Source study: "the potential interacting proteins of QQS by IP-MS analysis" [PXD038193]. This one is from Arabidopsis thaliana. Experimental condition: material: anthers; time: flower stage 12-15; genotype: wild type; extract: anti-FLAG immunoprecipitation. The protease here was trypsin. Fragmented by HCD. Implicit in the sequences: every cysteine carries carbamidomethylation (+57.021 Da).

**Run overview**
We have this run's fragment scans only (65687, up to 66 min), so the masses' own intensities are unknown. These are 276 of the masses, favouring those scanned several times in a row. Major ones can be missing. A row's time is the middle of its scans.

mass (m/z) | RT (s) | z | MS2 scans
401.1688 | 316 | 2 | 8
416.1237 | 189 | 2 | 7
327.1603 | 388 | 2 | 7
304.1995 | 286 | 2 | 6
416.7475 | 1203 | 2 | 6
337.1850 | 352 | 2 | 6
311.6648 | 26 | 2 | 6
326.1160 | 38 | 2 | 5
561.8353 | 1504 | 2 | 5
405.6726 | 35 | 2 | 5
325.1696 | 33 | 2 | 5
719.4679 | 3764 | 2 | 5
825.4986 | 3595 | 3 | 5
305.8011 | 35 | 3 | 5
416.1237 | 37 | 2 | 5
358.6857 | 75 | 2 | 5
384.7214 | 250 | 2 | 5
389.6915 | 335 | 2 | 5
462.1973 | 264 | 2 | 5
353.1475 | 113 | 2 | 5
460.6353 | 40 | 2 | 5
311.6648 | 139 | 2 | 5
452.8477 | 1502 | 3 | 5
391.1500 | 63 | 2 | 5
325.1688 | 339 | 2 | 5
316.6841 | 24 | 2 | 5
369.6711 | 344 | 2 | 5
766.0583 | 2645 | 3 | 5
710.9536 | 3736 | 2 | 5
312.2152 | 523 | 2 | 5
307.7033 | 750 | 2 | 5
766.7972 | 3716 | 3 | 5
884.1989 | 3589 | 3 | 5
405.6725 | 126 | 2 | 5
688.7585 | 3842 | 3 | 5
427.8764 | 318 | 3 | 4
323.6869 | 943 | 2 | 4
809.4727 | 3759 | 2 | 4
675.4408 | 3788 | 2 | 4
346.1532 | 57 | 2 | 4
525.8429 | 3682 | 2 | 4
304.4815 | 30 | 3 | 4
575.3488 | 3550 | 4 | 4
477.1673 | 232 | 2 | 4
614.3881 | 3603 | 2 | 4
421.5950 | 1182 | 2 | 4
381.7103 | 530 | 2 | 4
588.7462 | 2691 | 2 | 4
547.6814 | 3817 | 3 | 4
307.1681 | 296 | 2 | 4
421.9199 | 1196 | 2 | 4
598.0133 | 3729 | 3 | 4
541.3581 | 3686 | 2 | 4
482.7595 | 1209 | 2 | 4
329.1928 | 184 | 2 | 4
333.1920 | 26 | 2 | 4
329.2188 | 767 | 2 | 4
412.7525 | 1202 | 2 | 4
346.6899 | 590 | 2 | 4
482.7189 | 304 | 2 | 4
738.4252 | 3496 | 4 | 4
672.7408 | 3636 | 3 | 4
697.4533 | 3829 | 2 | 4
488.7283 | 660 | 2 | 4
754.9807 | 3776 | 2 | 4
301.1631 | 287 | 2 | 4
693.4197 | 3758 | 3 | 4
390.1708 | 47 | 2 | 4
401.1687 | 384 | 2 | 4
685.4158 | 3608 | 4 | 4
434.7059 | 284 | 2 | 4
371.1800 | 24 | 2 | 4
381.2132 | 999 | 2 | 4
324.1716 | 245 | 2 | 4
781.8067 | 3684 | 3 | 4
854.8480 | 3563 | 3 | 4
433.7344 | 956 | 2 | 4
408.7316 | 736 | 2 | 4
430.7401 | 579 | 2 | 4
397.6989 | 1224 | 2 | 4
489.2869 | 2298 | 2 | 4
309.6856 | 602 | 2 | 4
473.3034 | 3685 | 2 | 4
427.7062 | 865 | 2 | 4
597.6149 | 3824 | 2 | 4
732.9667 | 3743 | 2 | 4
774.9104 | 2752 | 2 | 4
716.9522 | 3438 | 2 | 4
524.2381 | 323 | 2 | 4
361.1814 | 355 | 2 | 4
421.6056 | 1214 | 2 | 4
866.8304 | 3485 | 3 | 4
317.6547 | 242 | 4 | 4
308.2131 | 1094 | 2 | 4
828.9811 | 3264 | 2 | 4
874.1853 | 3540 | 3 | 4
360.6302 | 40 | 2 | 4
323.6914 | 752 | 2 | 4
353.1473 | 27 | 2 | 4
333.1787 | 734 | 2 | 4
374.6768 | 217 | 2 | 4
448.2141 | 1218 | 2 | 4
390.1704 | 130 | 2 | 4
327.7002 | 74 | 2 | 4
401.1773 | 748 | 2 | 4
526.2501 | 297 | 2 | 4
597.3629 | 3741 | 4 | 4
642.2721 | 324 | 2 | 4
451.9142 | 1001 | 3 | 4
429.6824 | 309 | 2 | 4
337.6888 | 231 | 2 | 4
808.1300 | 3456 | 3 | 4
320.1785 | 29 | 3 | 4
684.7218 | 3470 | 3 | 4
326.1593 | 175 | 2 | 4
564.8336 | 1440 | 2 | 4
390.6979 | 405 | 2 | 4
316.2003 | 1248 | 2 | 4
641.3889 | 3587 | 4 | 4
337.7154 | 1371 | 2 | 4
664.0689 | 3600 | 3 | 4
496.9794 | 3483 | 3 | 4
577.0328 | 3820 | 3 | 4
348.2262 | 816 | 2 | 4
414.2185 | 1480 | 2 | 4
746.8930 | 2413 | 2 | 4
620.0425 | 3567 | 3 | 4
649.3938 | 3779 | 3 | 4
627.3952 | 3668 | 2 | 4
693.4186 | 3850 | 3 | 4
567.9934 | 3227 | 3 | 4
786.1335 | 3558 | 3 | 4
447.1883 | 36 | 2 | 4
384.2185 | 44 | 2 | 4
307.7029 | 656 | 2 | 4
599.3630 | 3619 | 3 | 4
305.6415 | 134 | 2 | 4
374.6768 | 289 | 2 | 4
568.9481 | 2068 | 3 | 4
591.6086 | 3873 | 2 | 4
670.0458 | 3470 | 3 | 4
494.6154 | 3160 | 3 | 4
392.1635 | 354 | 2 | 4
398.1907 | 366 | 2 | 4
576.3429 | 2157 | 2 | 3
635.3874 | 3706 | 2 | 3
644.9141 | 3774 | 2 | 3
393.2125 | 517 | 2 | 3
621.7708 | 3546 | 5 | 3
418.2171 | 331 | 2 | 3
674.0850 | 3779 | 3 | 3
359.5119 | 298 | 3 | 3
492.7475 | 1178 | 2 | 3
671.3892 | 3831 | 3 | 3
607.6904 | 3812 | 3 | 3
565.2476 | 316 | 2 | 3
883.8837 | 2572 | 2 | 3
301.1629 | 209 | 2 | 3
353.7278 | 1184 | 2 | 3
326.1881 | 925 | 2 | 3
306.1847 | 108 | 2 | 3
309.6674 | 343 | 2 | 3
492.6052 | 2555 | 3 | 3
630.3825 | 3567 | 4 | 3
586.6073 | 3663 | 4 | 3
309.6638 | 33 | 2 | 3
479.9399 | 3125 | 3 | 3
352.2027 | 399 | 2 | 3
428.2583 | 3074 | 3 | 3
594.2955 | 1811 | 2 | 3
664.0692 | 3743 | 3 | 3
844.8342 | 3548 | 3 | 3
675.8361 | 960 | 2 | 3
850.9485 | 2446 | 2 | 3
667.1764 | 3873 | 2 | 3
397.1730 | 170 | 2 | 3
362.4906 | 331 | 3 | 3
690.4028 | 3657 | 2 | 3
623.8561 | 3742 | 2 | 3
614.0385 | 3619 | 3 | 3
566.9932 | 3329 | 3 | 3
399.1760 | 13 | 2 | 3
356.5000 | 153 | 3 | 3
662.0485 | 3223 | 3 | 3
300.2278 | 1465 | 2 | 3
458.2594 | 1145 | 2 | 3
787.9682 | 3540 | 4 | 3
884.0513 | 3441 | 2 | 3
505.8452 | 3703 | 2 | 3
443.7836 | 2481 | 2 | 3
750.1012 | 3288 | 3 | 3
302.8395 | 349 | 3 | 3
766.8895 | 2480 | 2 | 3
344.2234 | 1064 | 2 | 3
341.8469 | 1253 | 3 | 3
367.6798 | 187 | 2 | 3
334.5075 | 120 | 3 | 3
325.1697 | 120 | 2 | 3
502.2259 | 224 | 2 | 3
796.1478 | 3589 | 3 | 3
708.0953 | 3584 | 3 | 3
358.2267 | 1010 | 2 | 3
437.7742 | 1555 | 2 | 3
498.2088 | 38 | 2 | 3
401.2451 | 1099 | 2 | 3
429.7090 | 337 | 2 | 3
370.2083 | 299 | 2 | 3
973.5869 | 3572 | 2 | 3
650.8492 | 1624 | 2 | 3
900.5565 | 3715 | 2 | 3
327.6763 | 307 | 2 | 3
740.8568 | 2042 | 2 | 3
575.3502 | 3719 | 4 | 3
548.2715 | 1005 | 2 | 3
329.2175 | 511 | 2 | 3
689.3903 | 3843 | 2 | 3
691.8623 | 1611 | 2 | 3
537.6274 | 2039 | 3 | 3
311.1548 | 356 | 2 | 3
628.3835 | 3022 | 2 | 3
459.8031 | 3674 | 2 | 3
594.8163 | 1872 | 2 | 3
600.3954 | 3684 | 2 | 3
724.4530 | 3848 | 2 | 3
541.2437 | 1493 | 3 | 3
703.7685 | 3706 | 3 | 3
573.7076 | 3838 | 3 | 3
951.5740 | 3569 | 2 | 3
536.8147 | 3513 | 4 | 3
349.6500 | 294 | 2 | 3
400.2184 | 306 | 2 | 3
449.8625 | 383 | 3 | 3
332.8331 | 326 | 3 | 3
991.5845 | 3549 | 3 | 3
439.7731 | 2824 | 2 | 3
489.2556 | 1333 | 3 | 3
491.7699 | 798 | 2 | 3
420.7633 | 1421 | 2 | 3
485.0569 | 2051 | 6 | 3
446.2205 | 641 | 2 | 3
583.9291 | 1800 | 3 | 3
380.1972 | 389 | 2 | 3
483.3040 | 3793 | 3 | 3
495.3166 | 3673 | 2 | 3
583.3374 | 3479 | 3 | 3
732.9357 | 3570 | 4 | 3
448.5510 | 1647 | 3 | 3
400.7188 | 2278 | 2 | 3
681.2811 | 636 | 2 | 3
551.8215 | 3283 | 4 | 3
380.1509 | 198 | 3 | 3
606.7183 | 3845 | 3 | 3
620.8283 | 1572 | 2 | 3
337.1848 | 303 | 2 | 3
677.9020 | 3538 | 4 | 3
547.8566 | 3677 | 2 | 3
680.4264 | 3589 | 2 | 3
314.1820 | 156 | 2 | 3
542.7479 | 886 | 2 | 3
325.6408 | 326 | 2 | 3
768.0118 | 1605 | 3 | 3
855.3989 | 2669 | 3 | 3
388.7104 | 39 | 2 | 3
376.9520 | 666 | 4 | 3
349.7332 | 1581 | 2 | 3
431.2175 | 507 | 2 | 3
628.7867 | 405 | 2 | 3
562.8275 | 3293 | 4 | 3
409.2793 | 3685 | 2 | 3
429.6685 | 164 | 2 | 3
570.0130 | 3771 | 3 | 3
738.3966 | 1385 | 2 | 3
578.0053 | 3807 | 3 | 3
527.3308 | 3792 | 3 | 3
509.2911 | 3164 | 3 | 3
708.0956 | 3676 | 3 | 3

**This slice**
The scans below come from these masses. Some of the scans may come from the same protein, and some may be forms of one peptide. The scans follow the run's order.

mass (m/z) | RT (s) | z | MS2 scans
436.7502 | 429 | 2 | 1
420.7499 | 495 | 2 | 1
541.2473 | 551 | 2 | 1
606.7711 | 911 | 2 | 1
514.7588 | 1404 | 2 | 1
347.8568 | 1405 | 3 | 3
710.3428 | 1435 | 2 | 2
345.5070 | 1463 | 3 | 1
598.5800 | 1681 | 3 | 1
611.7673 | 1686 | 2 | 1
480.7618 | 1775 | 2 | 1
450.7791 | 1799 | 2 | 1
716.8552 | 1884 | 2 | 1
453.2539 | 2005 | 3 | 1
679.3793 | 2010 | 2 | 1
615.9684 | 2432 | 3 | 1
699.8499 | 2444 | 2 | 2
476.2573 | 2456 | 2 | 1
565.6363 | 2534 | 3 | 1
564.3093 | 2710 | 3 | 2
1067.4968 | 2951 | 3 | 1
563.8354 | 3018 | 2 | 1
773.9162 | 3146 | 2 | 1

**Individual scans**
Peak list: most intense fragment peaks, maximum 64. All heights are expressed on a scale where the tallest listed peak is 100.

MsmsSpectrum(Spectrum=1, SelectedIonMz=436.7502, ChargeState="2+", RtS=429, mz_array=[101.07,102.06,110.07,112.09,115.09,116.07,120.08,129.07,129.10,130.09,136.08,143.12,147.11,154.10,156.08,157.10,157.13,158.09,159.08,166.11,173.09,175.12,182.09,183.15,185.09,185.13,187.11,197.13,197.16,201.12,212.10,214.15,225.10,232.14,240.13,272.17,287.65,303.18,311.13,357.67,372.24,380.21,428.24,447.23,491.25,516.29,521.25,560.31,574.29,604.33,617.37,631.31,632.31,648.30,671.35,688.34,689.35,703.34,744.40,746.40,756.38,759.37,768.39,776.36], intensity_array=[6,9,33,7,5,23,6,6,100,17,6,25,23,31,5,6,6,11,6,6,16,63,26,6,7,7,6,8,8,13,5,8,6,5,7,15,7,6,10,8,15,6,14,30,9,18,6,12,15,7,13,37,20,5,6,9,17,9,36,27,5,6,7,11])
Peak labels: 175.12 y1 +R, 303.18 y3 +GA, 516.29 y5 +NV, 631.31 y6 +D, 744.40 y7 +L, 158.09 y1-NH3, 428.24 precursor-NH3^2, 112.09 immonium R-NH3
First choice: KLDNVGAR (prob. 99%)
Protein: Homoserine kinase (HSK, Q8L7R2)

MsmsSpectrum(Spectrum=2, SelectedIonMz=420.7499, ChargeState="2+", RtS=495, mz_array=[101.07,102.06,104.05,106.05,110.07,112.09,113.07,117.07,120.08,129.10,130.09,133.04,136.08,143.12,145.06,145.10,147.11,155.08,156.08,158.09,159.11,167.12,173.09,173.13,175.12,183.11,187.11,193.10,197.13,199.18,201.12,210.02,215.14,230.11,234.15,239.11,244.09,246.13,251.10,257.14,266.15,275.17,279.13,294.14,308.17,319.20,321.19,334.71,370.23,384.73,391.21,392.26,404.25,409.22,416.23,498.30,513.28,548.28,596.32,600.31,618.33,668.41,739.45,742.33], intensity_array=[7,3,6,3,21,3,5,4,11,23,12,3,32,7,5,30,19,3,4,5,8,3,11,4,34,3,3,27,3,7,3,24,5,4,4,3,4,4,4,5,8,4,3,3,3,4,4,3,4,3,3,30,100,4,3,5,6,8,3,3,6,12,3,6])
Peak labels: 147.11 y1 +K, 498.30 y4 +HTL, 668.41 y6 +GI, 334.71 y6^2, 739.45 y7 +A, 370.23 y7^2, 173.09 b2 +TA, 230.11 b3 +G, 129.10 y1-H2O, 130.09 y1-NH3, 155.08 b2-H2O, 145.10 a2, 308.17 internal GIH, 409.22 internal GIHT, 110.07 immonium H
First choice: TAGIHTLK (prob. 98%)
Protein: Glutamate-1-semialdehyde 2,1-aminomutase 2, chloroplastic (GSA2, Q42522) (or a close relative)

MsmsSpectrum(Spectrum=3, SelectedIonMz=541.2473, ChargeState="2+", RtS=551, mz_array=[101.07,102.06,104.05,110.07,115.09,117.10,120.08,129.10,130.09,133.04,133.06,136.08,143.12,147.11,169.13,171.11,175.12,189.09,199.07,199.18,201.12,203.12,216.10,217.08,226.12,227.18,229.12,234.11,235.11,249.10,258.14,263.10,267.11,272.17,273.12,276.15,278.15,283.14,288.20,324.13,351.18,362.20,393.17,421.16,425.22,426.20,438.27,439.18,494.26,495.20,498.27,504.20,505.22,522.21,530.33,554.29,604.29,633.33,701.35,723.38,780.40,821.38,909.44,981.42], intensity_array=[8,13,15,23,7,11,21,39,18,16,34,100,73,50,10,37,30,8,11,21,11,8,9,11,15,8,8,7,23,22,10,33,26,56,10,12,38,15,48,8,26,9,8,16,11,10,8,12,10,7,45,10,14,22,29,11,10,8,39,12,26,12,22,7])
Peak labels: 147.11 y1 +K, 276.15 y2 +E, 505.22 y4 +ND, 604.29 y5 +V, 701.35 y6 +P, 351.18 y6^2, 217.08 b2 +ES, 129.10 y1-H2O, 130.09 y1-NH3, 258.14 y2-H2O, 199.07 b2-H2O, 102.06 a1, 189.09 a2, 426.20 internal PVND, 136.08 immonium Y
First choice: ESYPVNDEK selected as M+1 (prob. 99%)
Protein: Malonate--CoA ligase (AAE13, Q8H151)

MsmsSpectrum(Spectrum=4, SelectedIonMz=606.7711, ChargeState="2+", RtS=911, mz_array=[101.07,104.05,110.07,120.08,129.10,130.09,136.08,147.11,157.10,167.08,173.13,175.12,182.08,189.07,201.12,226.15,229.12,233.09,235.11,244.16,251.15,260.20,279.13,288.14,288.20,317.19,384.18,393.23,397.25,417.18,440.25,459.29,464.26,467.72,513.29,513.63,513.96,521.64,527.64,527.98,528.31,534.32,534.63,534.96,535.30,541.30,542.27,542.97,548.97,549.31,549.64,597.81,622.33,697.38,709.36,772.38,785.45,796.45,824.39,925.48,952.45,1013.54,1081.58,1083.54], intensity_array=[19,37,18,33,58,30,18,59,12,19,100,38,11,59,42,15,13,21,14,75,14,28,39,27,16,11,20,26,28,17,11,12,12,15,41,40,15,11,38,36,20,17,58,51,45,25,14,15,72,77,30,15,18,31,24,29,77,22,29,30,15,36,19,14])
Peak labels: 175.12 y1 +R, 317.19 y3 +AA, 464.26 y4 +F, 535.30 y5 +A, 622.33 y6 +S, 709.36 y7 +S, 824.39 y8 +D, 952.45 y9 +Q, 467.72 y9-H2O^2, 233.09 a2, 101.07 immonium Q, 104.05 immonium M, 120.08 immonium F
First choice: EMQDSSAFAAR (prob. 99%)
Protein: Malonate--CoA ligase (AAE13, Q8H151)

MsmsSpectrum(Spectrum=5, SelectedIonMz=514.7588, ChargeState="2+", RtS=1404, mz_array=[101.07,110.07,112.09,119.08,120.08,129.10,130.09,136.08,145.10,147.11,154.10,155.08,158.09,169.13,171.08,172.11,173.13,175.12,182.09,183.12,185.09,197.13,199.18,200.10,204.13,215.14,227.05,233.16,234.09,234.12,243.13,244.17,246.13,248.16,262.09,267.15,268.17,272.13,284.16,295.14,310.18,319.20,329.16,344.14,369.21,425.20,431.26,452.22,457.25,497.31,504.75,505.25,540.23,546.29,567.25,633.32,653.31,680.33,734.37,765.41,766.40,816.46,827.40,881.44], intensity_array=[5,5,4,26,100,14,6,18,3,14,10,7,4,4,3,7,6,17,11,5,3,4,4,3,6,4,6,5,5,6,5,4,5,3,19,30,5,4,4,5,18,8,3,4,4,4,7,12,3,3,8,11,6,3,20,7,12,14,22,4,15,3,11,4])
Peak labels: 147.11 y1 +K, 204.13 y2 +G, 431.26 y5 +GGL, 546.29 y6 +D, 633.32 y7 +S, 734.37 y8 +T, 881.44 y9 +F, 295.14 b2 +FF, 129.10 y1-H2O, 130.09 y1-NH3, 267.15 a2, 120.08 immonium F
First choice: FFTSDGGLGK (prob. 99%)
Protein: phosphoglucomutase (alpha-D-glucose-1,6-bisphosphate-dependent) (At5g17530, A0A1P8BGI7)
Probably mixed in: QAFLDNYR/2 at m/z 513.75, with 175.12 y1, 200.10 b2, 452.22 y3, 567.25 y4, 680.33 y5, 827.40 y6

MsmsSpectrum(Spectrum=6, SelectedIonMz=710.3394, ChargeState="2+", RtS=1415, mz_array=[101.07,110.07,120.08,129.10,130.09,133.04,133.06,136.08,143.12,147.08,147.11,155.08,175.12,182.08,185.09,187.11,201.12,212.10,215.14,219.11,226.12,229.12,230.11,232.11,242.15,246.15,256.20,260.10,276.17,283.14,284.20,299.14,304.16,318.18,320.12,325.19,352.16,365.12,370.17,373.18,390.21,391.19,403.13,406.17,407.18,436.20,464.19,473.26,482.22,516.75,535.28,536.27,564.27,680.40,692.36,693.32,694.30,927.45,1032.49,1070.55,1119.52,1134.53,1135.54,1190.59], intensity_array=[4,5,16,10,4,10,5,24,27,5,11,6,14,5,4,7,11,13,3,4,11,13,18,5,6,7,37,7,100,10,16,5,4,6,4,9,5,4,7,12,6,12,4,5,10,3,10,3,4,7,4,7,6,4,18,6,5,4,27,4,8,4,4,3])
Peak labels: 175.12 y1 +R, 482.22 y3 +FC, 692.36 y5 +PI, 1032.49 y8 +PNE, 516.75 y8^2, 1119.52 y9 +S, 230.11 b3 +AGT, 212.10 b3-H2O, 283.14 b4-H2O, 370.17 b5-H2O, 101.07 a2, 299.14 internal SPN, 120.08 immonium F, 133.04 immonium C(cam)
First choice: AGTASPNEPIFCR (prob. 99%)
Protein: Trafficking protein particle complex II-specific subunit 120 homolog (TRS120, Q9FY61)

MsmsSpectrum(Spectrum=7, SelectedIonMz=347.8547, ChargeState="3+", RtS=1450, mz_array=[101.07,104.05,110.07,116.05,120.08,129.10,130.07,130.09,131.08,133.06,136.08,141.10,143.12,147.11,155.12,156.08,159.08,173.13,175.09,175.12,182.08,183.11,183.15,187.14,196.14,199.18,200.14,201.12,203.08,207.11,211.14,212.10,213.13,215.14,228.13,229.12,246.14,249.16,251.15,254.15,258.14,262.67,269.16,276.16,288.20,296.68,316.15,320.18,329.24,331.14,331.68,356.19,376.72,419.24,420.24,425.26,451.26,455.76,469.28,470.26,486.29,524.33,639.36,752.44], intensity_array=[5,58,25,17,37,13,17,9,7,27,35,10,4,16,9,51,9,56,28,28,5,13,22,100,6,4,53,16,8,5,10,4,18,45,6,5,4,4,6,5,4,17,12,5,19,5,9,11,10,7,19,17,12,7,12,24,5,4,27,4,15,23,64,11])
Peak labels: 175.12 y1 +R, 288.20 y2 +L, 425.26 y3 +H, 213.13 y3^2, 524.33 y4 +V, 262.67 y4^2, 639.36 y5 +D, 320.18 y5^2, 752.44 y6 +I, 376.72 y6^2, 420.24 y7^2 +S, 455.76 y8^2 +A, 203.08 b2 +MA, 175.09 a2, 316.15 internal SID, 104.05 immonium M, 110.07 immonium H
First choice: MASIDVHLR (prob. 99%)
Protein: Phosphoenolpyruvate carboxylase 1 (PPC1, Q9MAH0)

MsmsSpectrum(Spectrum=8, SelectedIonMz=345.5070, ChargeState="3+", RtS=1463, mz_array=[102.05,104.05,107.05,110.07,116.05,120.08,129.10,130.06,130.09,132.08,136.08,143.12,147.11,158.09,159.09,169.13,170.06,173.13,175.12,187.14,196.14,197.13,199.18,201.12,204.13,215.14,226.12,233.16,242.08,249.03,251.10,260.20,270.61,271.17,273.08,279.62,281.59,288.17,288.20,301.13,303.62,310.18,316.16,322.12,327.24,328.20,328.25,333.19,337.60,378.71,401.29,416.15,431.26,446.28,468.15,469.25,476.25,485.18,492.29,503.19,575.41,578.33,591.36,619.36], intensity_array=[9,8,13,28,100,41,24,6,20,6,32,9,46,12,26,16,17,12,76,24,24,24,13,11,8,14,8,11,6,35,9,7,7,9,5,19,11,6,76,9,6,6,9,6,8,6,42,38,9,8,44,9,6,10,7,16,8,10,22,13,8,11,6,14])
Peak labels: 175.12 y1 +R, 288.20 y2 +L, 401.29 y3 +L, 619.36 y5 +SM, 310.18 y5^2, 378.71 y6^2 +H, 416.15 b3 +DYH, 503.19 b4 +S, 158.09 y1-NH3, 271.17 y2-NH3, 485.18 b4-H2O, 251.10 a2, 104.05 immonium M, 110.07 immonium H, 136.08 immonium Y
First choice: DYHSMLLR (prob. 99%)
Protein: Trafficking protein particle complex II-specific subunit 120 homolog (TRS120, Q9FY61)

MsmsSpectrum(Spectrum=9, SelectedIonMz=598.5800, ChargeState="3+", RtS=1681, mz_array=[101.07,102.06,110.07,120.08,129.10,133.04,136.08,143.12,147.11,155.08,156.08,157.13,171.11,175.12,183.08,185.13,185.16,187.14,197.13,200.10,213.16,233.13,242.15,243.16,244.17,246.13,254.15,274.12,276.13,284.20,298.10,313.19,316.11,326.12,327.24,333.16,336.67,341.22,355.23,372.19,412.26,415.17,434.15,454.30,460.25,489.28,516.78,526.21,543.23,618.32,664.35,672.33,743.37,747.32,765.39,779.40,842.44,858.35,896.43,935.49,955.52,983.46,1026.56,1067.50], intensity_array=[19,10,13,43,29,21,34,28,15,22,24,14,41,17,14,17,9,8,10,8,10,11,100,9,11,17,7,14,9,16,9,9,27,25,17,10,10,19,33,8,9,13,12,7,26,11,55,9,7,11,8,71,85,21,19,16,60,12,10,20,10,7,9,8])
Peak labels: 156.08 y1 +H, 316.11 y2 +C, 415.17 y3 +V, 543.23 y4 +Q, 747.32 y6 +GF, 298.10 y2-H2O, 526.21 y4-NH3, 858.35 y7-NH3, 183.08 b2-H2O, 102.06 a1, 101.07 immonium Q, 110.07 immonium H, 120.08 immonium F, 133.04 immonium C(cam)
First choice: EAENSDCLQGFQVCH (prob. 90%)
Protein: Tubulin beta-4 chain (TUBB4, P24636)

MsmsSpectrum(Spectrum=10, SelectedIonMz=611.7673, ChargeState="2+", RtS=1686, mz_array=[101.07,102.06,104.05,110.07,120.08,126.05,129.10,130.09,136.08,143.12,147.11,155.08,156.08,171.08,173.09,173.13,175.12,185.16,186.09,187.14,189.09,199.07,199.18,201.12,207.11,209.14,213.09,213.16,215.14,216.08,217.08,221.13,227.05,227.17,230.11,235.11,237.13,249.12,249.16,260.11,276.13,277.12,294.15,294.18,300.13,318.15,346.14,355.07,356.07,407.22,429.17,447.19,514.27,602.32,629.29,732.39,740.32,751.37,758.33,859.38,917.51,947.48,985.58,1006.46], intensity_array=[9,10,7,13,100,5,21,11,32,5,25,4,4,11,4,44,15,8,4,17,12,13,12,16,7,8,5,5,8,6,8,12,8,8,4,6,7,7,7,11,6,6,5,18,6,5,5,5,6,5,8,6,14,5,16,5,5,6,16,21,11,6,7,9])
Peak labels: 147.11 y1 +K, 294.18 y2 +F, 514.27 y4 +GY, 629.29 y5 +D, 758.33 y6 +E, 859.38 y7 +T, 1006.46 y8 +F, 217.08 b2 +ES, 129.10 y1-H2O, 130.09 y1-NH3, 740.32 y6-H2O, 199.07 b2-H2O, 346.14 b3-H2O, 447.19 b4-H2O, 102.06 a1, 189.09 a2, 207.11 internal SF-CO, 221.13 internal FT-CO, 235.11 internal SF, 249.12 internal FT, 120.08 immonium F, 136.08 immonium Y
First choice: ESFTEDGYFK (prob. 99%)
Protein: Malonate--CoA ligase (AAE13, Q8H151)

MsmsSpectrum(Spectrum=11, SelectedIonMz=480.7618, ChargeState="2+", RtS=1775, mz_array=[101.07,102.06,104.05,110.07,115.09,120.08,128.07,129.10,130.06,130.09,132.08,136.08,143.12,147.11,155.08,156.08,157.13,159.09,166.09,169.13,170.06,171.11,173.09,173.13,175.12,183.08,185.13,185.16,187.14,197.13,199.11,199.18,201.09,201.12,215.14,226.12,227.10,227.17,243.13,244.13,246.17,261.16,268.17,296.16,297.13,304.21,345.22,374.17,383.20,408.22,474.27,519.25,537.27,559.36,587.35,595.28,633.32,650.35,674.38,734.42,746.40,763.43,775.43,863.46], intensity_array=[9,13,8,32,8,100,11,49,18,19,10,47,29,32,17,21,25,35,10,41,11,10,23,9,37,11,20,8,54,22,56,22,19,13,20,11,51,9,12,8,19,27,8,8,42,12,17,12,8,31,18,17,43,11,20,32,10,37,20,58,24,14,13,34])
Peak labels: 175.12 y1 +R, 345.22 y3 +GI, 474.27 y4 +E, 587.35 y5 +I, 734.42 y6 +F, 863.46 y7 +E, 227.10 b2 +PE, 374.17 b3 +F, 199.11 a2, 102.06 immonium E, 120.08 immonium F
First choice: PEFIEGIR (prob. 99%)
Protein: Glutamate-1-semialdehyde 2,1-aminomutase 2, chloroplastic (GSA2, Q42522)

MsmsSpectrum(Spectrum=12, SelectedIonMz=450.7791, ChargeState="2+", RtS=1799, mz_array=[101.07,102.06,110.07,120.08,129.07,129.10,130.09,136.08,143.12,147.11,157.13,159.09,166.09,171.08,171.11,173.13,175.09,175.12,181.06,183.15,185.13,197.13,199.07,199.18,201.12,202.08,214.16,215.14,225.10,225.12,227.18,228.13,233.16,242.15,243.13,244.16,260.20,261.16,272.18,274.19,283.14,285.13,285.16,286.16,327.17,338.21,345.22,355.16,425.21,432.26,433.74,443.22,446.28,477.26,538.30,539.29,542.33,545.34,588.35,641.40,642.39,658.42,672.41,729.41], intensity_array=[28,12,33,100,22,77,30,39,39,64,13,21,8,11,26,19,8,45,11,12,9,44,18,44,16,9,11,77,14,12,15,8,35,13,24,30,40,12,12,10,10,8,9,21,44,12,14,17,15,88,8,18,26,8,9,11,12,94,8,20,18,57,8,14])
Peak labels: 175.12 y1 +R, 274.19 y2 +V, 345.22 y3 +A, 432.26 y4 +S, 545.34 y5 +L, 658.42 y6 +L, 243.13 b2 +EI, 641.40 y6-NH3, 225.12 b2-H2O, 102.06 a1, 215.14 a2
First choice: EILLSAVR (prob. 95%)
Protein: Trafficking protein particle complex II-specific subunit 120 homolog (TRS120, Q9FY61)

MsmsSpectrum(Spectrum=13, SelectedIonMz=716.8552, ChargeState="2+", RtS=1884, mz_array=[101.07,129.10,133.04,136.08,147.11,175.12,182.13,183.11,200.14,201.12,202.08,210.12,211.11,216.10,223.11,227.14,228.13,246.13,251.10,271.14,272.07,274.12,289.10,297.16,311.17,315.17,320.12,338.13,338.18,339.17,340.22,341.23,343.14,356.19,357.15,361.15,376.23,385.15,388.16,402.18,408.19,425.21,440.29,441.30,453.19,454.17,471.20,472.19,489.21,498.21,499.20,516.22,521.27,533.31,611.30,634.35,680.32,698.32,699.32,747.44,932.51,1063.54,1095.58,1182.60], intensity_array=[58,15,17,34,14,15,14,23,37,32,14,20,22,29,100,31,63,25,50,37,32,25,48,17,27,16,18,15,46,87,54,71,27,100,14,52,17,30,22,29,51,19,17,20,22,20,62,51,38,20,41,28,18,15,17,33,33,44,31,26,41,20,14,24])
Peak labels: 175.12 y1 +R, 533.31 y5, 634.35 y6 +T, 747.44 y7 +L, 932.51 y9 +GQ, 1095.58 y10 +Y, 1182.60 y11 +S, 251.10 b2 +SY, 338.13 b3 +S, 320.12 b3-H2O, 223.11 a2, 101.07 immonium Q, 136.08 immonium Y
First choice: SYSYGQLTSSALR (prob. 99%)
Protein: Malonate--CoA ligase (AAE13, Q8H151)

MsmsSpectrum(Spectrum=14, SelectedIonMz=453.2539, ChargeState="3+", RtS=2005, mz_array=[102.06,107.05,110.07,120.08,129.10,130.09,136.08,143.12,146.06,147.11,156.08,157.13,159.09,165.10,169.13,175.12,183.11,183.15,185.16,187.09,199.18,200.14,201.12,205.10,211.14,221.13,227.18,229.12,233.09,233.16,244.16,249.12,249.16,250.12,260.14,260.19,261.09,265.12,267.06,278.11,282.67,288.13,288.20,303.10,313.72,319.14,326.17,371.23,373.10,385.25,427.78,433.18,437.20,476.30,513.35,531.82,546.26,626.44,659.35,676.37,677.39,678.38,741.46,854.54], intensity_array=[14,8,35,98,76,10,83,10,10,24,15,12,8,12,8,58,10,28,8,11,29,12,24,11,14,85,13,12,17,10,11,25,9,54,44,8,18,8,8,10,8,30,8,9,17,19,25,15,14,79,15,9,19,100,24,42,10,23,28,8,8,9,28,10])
Peak labels: 175.12 y1 +R, 288.20 y2 +L, 385.25 y3 +P, 513.35 y4 +K, 626.44 y5 +L, 313.72 y5^2, 741.46 y6 +D, 371.23 y6^2, 854.54 y7 +L, 427.78 y7^2, 476.30 y8^2 +P, 278.11 b2 +NY, 531.82 y9-H2O^2, 261.09 b2-NH3, 250.12 a2, 326.17 internal PLD, 102.06 immonium E, 136.08 immonium Y
First choice: NYEPLDLKPLR (prob. 99%)
Protein: Homoserine kinase (HSK, Q8L7R2)

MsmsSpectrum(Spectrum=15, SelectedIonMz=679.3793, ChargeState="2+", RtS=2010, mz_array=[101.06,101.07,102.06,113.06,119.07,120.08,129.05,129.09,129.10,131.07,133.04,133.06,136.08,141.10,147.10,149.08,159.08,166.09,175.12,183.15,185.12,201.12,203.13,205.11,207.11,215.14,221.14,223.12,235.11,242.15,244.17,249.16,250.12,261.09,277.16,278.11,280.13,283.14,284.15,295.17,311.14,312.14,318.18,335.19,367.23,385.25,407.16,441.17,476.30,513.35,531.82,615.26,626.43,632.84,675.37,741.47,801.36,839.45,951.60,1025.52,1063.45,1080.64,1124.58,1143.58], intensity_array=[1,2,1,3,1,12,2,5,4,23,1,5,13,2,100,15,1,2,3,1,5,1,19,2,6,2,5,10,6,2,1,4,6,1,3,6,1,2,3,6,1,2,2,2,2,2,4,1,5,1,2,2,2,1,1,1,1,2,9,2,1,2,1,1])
Same neutral mass as scan 14, in a different charge state and at about the same time. Shared peaks include scan 14's b2, y1, y3, y4, y5, y6 and y8^2.
Peak labels: 175.12 y1 +R, 385.25 y3 +PL, 513.35 y4 +K, 626.43 y5 +L, 741.47 y6 +D, 951.60 y8 +PL, 476.30 y8^2, 1080.64 y9 +E, 278.11 b2 +NY, 407.16 b3 +E, 531.82 y9-H2O^2, 261.09 b2-NH3, 250.12 a2, 102.06 immonium E, 136.08 immonium Y
First choice: NYEPLDLKPLR (prob. 99%)
Protein: Homoserine kinase (HSK, Q8L7R2)

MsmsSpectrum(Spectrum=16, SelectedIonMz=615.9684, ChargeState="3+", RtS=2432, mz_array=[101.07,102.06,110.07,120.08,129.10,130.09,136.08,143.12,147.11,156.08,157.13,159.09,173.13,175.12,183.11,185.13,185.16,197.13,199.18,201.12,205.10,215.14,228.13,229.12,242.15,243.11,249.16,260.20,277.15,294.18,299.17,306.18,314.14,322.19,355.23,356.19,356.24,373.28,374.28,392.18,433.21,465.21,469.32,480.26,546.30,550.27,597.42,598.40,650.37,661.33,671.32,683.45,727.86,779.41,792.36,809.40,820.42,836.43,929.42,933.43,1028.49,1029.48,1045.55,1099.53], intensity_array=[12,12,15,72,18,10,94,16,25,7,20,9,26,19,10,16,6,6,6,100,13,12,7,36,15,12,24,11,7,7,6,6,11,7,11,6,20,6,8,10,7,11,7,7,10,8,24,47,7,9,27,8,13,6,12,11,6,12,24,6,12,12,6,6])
Peak labels: 175.12 y1 +R, 433.21 y4 +SGN, 546.30 y5 +I, 661.33 y6 +D, 792.36 y7 +M, 929.42 y8 +H, 465.21 y8^2, 1028.49 y9 +V, 1099.53 y10 +A, 550.27 y10^2, 671.32 y12^2 +NQ, 727.86 y13^2 +I, 809.40 y14^2 +Y, 229.12 b2 +DL, 392.18 b3 +Y, 201.12 a2, 228.13 internal IN, 243.11 internal NQ, 249.16 internal LY-CO, 277.15 internal LY, 299.17 internal QAV, 314.14 internal NQA, 101.07 immonium Q, 110.07 immonium H, 136.08 immonium Y
First choice: DLYINQAVHMDISGNR (prob. 99%)
Protein: Small ribosomal subunit protein eS7x (RPS7C, Q8LD03)

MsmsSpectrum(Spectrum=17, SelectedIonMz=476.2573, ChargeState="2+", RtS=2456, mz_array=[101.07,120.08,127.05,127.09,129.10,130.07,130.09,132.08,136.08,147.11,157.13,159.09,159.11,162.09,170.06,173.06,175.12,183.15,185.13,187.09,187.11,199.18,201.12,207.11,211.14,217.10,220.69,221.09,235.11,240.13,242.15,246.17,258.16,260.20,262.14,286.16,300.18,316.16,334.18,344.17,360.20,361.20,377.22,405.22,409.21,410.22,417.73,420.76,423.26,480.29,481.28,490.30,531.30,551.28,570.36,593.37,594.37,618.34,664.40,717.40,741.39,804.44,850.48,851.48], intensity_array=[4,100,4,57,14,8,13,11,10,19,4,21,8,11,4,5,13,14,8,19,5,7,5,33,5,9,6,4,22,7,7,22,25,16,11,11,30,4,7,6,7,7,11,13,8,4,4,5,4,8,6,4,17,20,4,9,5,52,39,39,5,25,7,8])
Peak labels: 175.12 y1 +R, 361.20 y2 +W, 531.30 y4 +GI, 618.34 y5 +S, 717.40 y6 +V, 804.44 y7 +S, 235.11 b2 +FS, 334.18 b3 +V, 344.17 y2-NH3, 217.10 b2-H2O, 316.16 b3-H2O, 207.11 a2, 120.08 immonium F, 159.09 immonium W
First choice: FSVSGIWR (prob. 99%)
Protein: Malonate--CoA ligase (AAE13, Q8H151)

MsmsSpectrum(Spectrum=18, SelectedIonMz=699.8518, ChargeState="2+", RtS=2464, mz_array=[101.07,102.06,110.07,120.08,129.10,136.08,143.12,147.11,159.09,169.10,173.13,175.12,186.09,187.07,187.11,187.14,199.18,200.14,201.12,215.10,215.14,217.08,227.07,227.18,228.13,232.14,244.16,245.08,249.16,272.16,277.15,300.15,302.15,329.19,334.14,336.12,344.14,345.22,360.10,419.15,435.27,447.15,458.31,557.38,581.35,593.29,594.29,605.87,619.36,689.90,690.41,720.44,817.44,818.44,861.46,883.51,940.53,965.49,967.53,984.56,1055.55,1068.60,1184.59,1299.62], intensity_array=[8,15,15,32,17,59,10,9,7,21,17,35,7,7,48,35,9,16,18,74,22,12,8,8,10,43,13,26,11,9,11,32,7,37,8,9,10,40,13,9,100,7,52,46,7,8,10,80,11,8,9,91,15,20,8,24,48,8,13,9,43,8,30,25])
Peak labels: 175.12 y1 +R, 232.14 y2 +G, 345.22 y3 +L, 458.31 y4 +I, 557.38 y5 +V, 720.44 y6 +Y, 883.51 y7 +Y, 940.53 y8 +G, 1055.55 y9 +D, 1184.59 y10 +E, 1299.62 y11 +D, 215.10 b2 +VD, 344.14 b3 +E, 187.11 a2, 199.18 internal IL-CO, 217.08 internal DE-CO, 227.07 internal DE-H2O, 227.18 internal IL, 245.08 internal DE, 336.12 internal DGY, 360.10 internal DED, 102.06 immonium E, 136.08 immonium Y
First choice: VDEDGYYVILGR (prob. 99%)
Protein: Malonate--CoA ligase (AAE13, Q8H151)

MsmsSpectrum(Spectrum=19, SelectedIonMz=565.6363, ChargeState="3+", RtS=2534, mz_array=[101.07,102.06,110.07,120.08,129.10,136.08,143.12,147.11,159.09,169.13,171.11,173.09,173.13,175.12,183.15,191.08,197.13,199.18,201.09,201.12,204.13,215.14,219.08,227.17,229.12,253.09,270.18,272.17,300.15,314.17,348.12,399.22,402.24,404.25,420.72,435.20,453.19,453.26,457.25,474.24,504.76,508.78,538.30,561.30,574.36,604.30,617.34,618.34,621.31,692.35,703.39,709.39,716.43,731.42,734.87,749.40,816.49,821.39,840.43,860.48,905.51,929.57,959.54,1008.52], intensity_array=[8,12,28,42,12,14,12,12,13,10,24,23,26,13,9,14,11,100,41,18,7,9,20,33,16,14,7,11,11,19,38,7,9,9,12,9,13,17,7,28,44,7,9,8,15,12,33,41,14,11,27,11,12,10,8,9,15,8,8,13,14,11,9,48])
Peak labels: 175.12 y1 +R, 402.24 y3 +NL, 604.30 y5 +SD, 840.43 y7 +HV, 420.72 y7^2, 1008.52 y9 +PA, 504.76 y9^2, 561.30 y10^2 +I, 734.87 y13^2 +SME, 227.17 b2 +LL, 199.18 a2, 348.12 internal SME, 102.06 immonium E, 110.07 immonium H
First choice: LLSMEIPAHVSDNLR (prob. 99%)
Protein: Trafficking protein particle complex II-specific subunit 120 homolog (TRS120, Q9FY61)

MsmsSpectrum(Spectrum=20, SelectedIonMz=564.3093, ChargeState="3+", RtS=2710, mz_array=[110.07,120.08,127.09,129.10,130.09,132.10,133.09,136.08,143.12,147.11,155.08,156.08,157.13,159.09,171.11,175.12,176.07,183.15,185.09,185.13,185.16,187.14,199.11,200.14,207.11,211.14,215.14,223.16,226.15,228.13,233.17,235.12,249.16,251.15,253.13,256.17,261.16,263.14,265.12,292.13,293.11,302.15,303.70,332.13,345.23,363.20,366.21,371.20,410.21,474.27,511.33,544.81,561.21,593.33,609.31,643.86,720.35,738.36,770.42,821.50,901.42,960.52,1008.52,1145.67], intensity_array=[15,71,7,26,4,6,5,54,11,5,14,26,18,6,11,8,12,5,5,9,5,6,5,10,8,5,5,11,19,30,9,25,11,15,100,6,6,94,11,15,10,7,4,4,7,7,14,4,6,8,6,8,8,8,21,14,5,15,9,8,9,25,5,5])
Compared with scan 11, this peptide measures about 730.40 Da heavier. Recurring here: that scan's y1, y3 and y4.
Peak labels: 175.12 y1 +R, 345.23 y3 +GI, 474.27 y4 +E, 960.52 y8, 544.81 y9^2 +K, 593.33 y10^2 +P, 643.86 y11^2 +T, 292.13 b3 +SGF, 120.08 immonium F
First choice: SGFITPKPEFIEGIR (prob. 95%)
Protein: Glutamate-1-semialdehyde 2,1-aminomutase 2, chloroplastic (GSA2, Q42522)

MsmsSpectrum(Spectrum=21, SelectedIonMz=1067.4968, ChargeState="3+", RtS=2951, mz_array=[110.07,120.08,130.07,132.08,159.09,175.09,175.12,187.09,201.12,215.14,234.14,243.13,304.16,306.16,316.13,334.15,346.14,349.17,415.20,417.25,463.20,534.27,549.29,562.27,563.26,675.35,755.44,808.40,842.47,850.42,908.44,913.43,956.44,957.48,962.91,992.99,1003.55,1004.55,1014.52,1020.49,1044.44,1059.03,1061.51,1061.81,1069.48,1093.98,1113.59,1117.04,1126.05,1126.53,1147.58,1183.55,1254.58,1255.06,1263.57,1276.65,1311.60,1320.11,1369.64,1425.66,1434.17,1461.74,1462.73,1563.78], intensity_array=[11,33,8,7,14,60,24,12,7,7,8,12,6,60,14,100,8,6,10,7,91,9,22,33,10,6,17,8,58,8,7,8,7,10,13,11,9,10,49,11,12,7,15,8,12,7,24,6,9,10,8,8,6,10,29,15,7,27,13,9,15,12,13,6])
Peak labels: 175.12 y1 +R, 304.16 y2 +E, 417.25 y3 +L, 755.44 y6 +PLQ, 842.47 y7 +S, 1014.52 y9 +GD, 1113.59 y10 +V, 1276.65 y11 +Y, 1461.74 y13 +GQ, 850.42 y15^2 +HT, 992.99 y18^2 +GID, 1061.51 y19^2 +H, 1126.05 y20^2 +E, 1183.55 y21^2 +D, 1263.57 y22^2 +C, 1320.11 y23^2 +I, 1369.64 y24^2 +V, 913.43 y24^3, 1434.17 y25^2 +E, 956.44 y25^3, 334.15 b2 +FW, 463.20 b3 +E, 562.27 b4 +V, 675.35 b5 +I, 962.91 b16^2, 1044.44 b17^2 +Y, 1093.98 b18^2 +V, 1117.04 y20-H2O^2, 1254.58 y22-H2O^2, 1255.06 y22-NH3^2, 1311.60 y23-NH3^2, 1425.66 y25-NH3^2, 306.16 a2, 534.27 a4, 1061.81 precursor-NH3^3, 215.14 internal LE-CO, 243.13 internal LE, 316.13 internal WE, 415.20 internal WEV, 110.07 immonium H, 120.08 immonium F, 159.09 immonium W, 1462.73 y13 isotope
First choice: FWEVICDEHGIDHTGQYVGDSPLQLER (prob. 99%)
Protein: Tubulin beta-4 chain (TUBB4, P24636)

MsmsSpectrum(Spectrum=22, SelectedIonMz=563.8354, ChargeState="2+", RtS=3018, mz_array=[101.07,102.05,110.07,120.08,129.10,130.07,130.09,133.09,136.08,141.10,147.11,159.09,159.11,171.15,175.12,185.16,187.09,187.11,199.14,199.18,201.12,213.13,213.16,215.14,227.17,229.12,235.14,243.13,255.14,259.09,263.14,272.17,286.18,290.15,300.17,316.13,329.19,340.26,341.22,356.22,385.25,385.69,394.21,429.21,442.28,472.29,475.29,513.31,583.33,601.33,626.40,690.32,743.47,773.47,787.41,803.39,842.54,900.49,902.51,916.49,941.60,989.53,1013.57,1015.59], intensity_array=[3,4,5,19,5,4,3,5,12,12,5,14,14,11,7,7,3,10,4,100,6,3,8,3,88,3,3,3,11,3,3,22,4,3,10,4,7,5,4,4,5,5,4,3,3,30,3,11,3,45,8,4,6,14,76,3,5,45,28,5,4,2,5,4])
Peak labels: 175.12 y1 +R, 272.17 y2 +P, 385.25 y3 +L, 472.29 y4 +S, 601.33 y5 +E, 787.41 y6 +W, 394.21 y6^2, 900.49 y7 +I, 1013.57 y8 +L, 227.17 b2 +LL, 340.26 b3 +I, 255.14 y2-NH3, 385.69 y6-NH3^2, 199.18 a2, 201.12 internal SL, 300.17 internal IW, 102.05 immonium E, 159.09 immonium W
First choice: LLIWESLPR (prob. 99%)
Protein: Malonate--CoA ligase (AAE13, Q8H151)

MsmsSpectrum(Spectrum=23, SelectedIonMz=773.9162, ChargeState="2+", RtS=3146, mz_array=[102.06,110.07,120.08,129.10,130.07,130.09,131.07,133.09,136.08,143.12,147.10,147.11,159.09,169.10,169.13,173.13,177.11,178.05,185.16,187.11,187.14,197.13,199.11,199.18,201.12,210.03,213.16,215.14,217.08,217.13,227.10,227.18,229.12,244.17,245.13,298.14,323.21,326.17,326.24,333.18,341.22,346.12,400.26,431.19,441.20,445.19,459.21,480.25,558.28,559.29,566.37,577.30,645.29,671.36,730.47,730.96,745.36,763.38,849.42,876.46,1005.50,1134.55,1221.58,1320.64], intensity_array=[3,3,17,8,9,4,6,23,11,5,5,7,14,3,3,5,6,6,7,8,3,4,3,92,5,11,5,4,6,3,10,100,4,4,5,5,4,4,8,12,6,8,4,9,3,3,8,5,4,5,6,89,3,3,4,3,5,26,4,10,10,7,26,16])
Peak labels: 147.11 y1 +K, 333.18 y3 +GE, 480.25 y4 +F, 577.30 y5 +P, 763.38 y6 +W, 876.46 y7 +L, 1005.50 y8 +E, 1134.55 y9 +E, 1221.58 y10 +S, 1320.64 y11 +V, 227.18 b2 +LL, 326.24 b3 +V, 671.36 b6 +SEE, 129.10 y1-H2O, 130.09 y1-NH3, 559.29 y5-H2O, 745.36 y6-H2O, 199.18 a2, 169.10 internal VS-H2O, 185.16 internal LV-CO, 187.11 internal VS, 213.16 internal LV, 217.08 internal SE, 217.13 internal PF-CO, 245.13 internal PF, 346.12 internal SEE, 431.19 internal PFGE, 445.19 internal VSEE, 459.21 internal SEEL, 102.06 immonium E, 120.08 immonium F, 159.09 immonium W
First choice: LLVSEELWPFGEK (prob. 90%)
Protein: Phosphoenolpyruvate carboxylase 1 (PPC1, Q9MAH0)

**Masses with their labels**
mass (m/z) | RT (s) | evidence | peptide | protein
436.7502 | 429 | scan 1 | KLDNVGAR | HSK
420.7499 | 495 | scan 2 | TAGIHTLK | GSA2 (or a close relative)
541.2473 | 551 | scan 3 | ESYPVNDEK selected as M+1 | AAE13
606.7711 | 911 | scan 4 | EMQDSSAFAAR | AAE13
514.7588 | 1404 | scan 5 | FFTSDGGLGK | phosphoglucomutase (alpha-D-glucose-1,6-bisphosphate-dependent) (A0A1P8BGI7)
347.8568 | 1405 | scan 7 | MASIDVHLR | PPC1
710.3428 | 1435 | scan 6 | AGTASPNEPIFCR | TRS120
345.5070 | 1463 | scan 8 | DYHSMLLR | TRS120
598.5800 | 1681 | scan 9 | EAENSDCLQGFQVCH | TUBB4
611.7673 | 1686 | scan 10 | ESFTEDGYFK | AAE13
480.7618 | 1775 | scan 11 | PEFIEGIR | GSA2
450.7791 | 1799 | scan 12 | EILLSAVR | TRS120
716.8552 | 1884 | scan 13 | SYSYGQLTSSALR | AAE13
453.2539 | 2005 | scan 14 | NYEPLDLKPLR | HSK
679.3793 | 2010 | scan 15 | NYEPLDLKPLR | HSK
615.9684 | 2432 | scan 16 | DLYINQAVHMDISGNR | RPS7C
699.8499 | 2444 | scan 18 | VDEDGYYVILGR | AAE13
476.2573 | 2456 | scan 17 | FSVSGIWR | AAE13
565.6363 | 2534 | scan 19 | LLSMEIPAHVSDNLR | TRS120
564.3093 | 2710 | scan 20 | SGFITPKPEFIEGIR | GSA2
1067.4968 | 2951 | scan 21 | FWEVICDEHGIDHTGQYVGDSPLQLER | TUBB4
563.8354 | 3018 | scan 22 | LLIWESLPR | AAE13
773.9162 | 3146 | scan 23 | LLVSEELWPFGEK | PPC1

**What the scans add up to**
- Scans 1, 14 and 15: 2 peptides of Homoserine kinase (HSK, Q8L7R2). These scans cover residues 208-218 and 356-363 of its 370 residues.
- Scans 2, 11 and 20: 3 peptides of Glutamate-1-semialdehyde 2,1-aminomutase 2, chloroplastic (GSA2, Q42522). These scans cover residues 257-271 and 353-360 of its 472 residues. 1 of the peptides could also come from a close relative.
- Scans 3, 4, 10, 13, 17, 18 and 22: 7 peptides of Malonate--CoA ligase (AAE13, Q8H151). These scans cover residues 90-102, 310-317, 321-329, 357-367, 465-474, 481-492 and 581-589 of its 608 residues.
- Scans 6, 8, 12 and 19: 4 peptides of Trafficking protein particle complex II-specific subunit 120 homolog (TRS120, Q9FY61). These scans cover residues 30-37, 454-461, 851-865 and 1161-1173 of its 1186 residues.
- Scans 7 and 23: 2 peptides of Phosphoenolpyruvate carboxylase 1 (PPC1, Q9MAH0). These scans cover residues 9-17 and 843-855 of its 967 residues.
- Scans 9 and 21: 2 peptides of Tubulin beta-4 chain (TUBB4, P24636). These scans cover residues 20-46 and 123-137 of its 444 residues.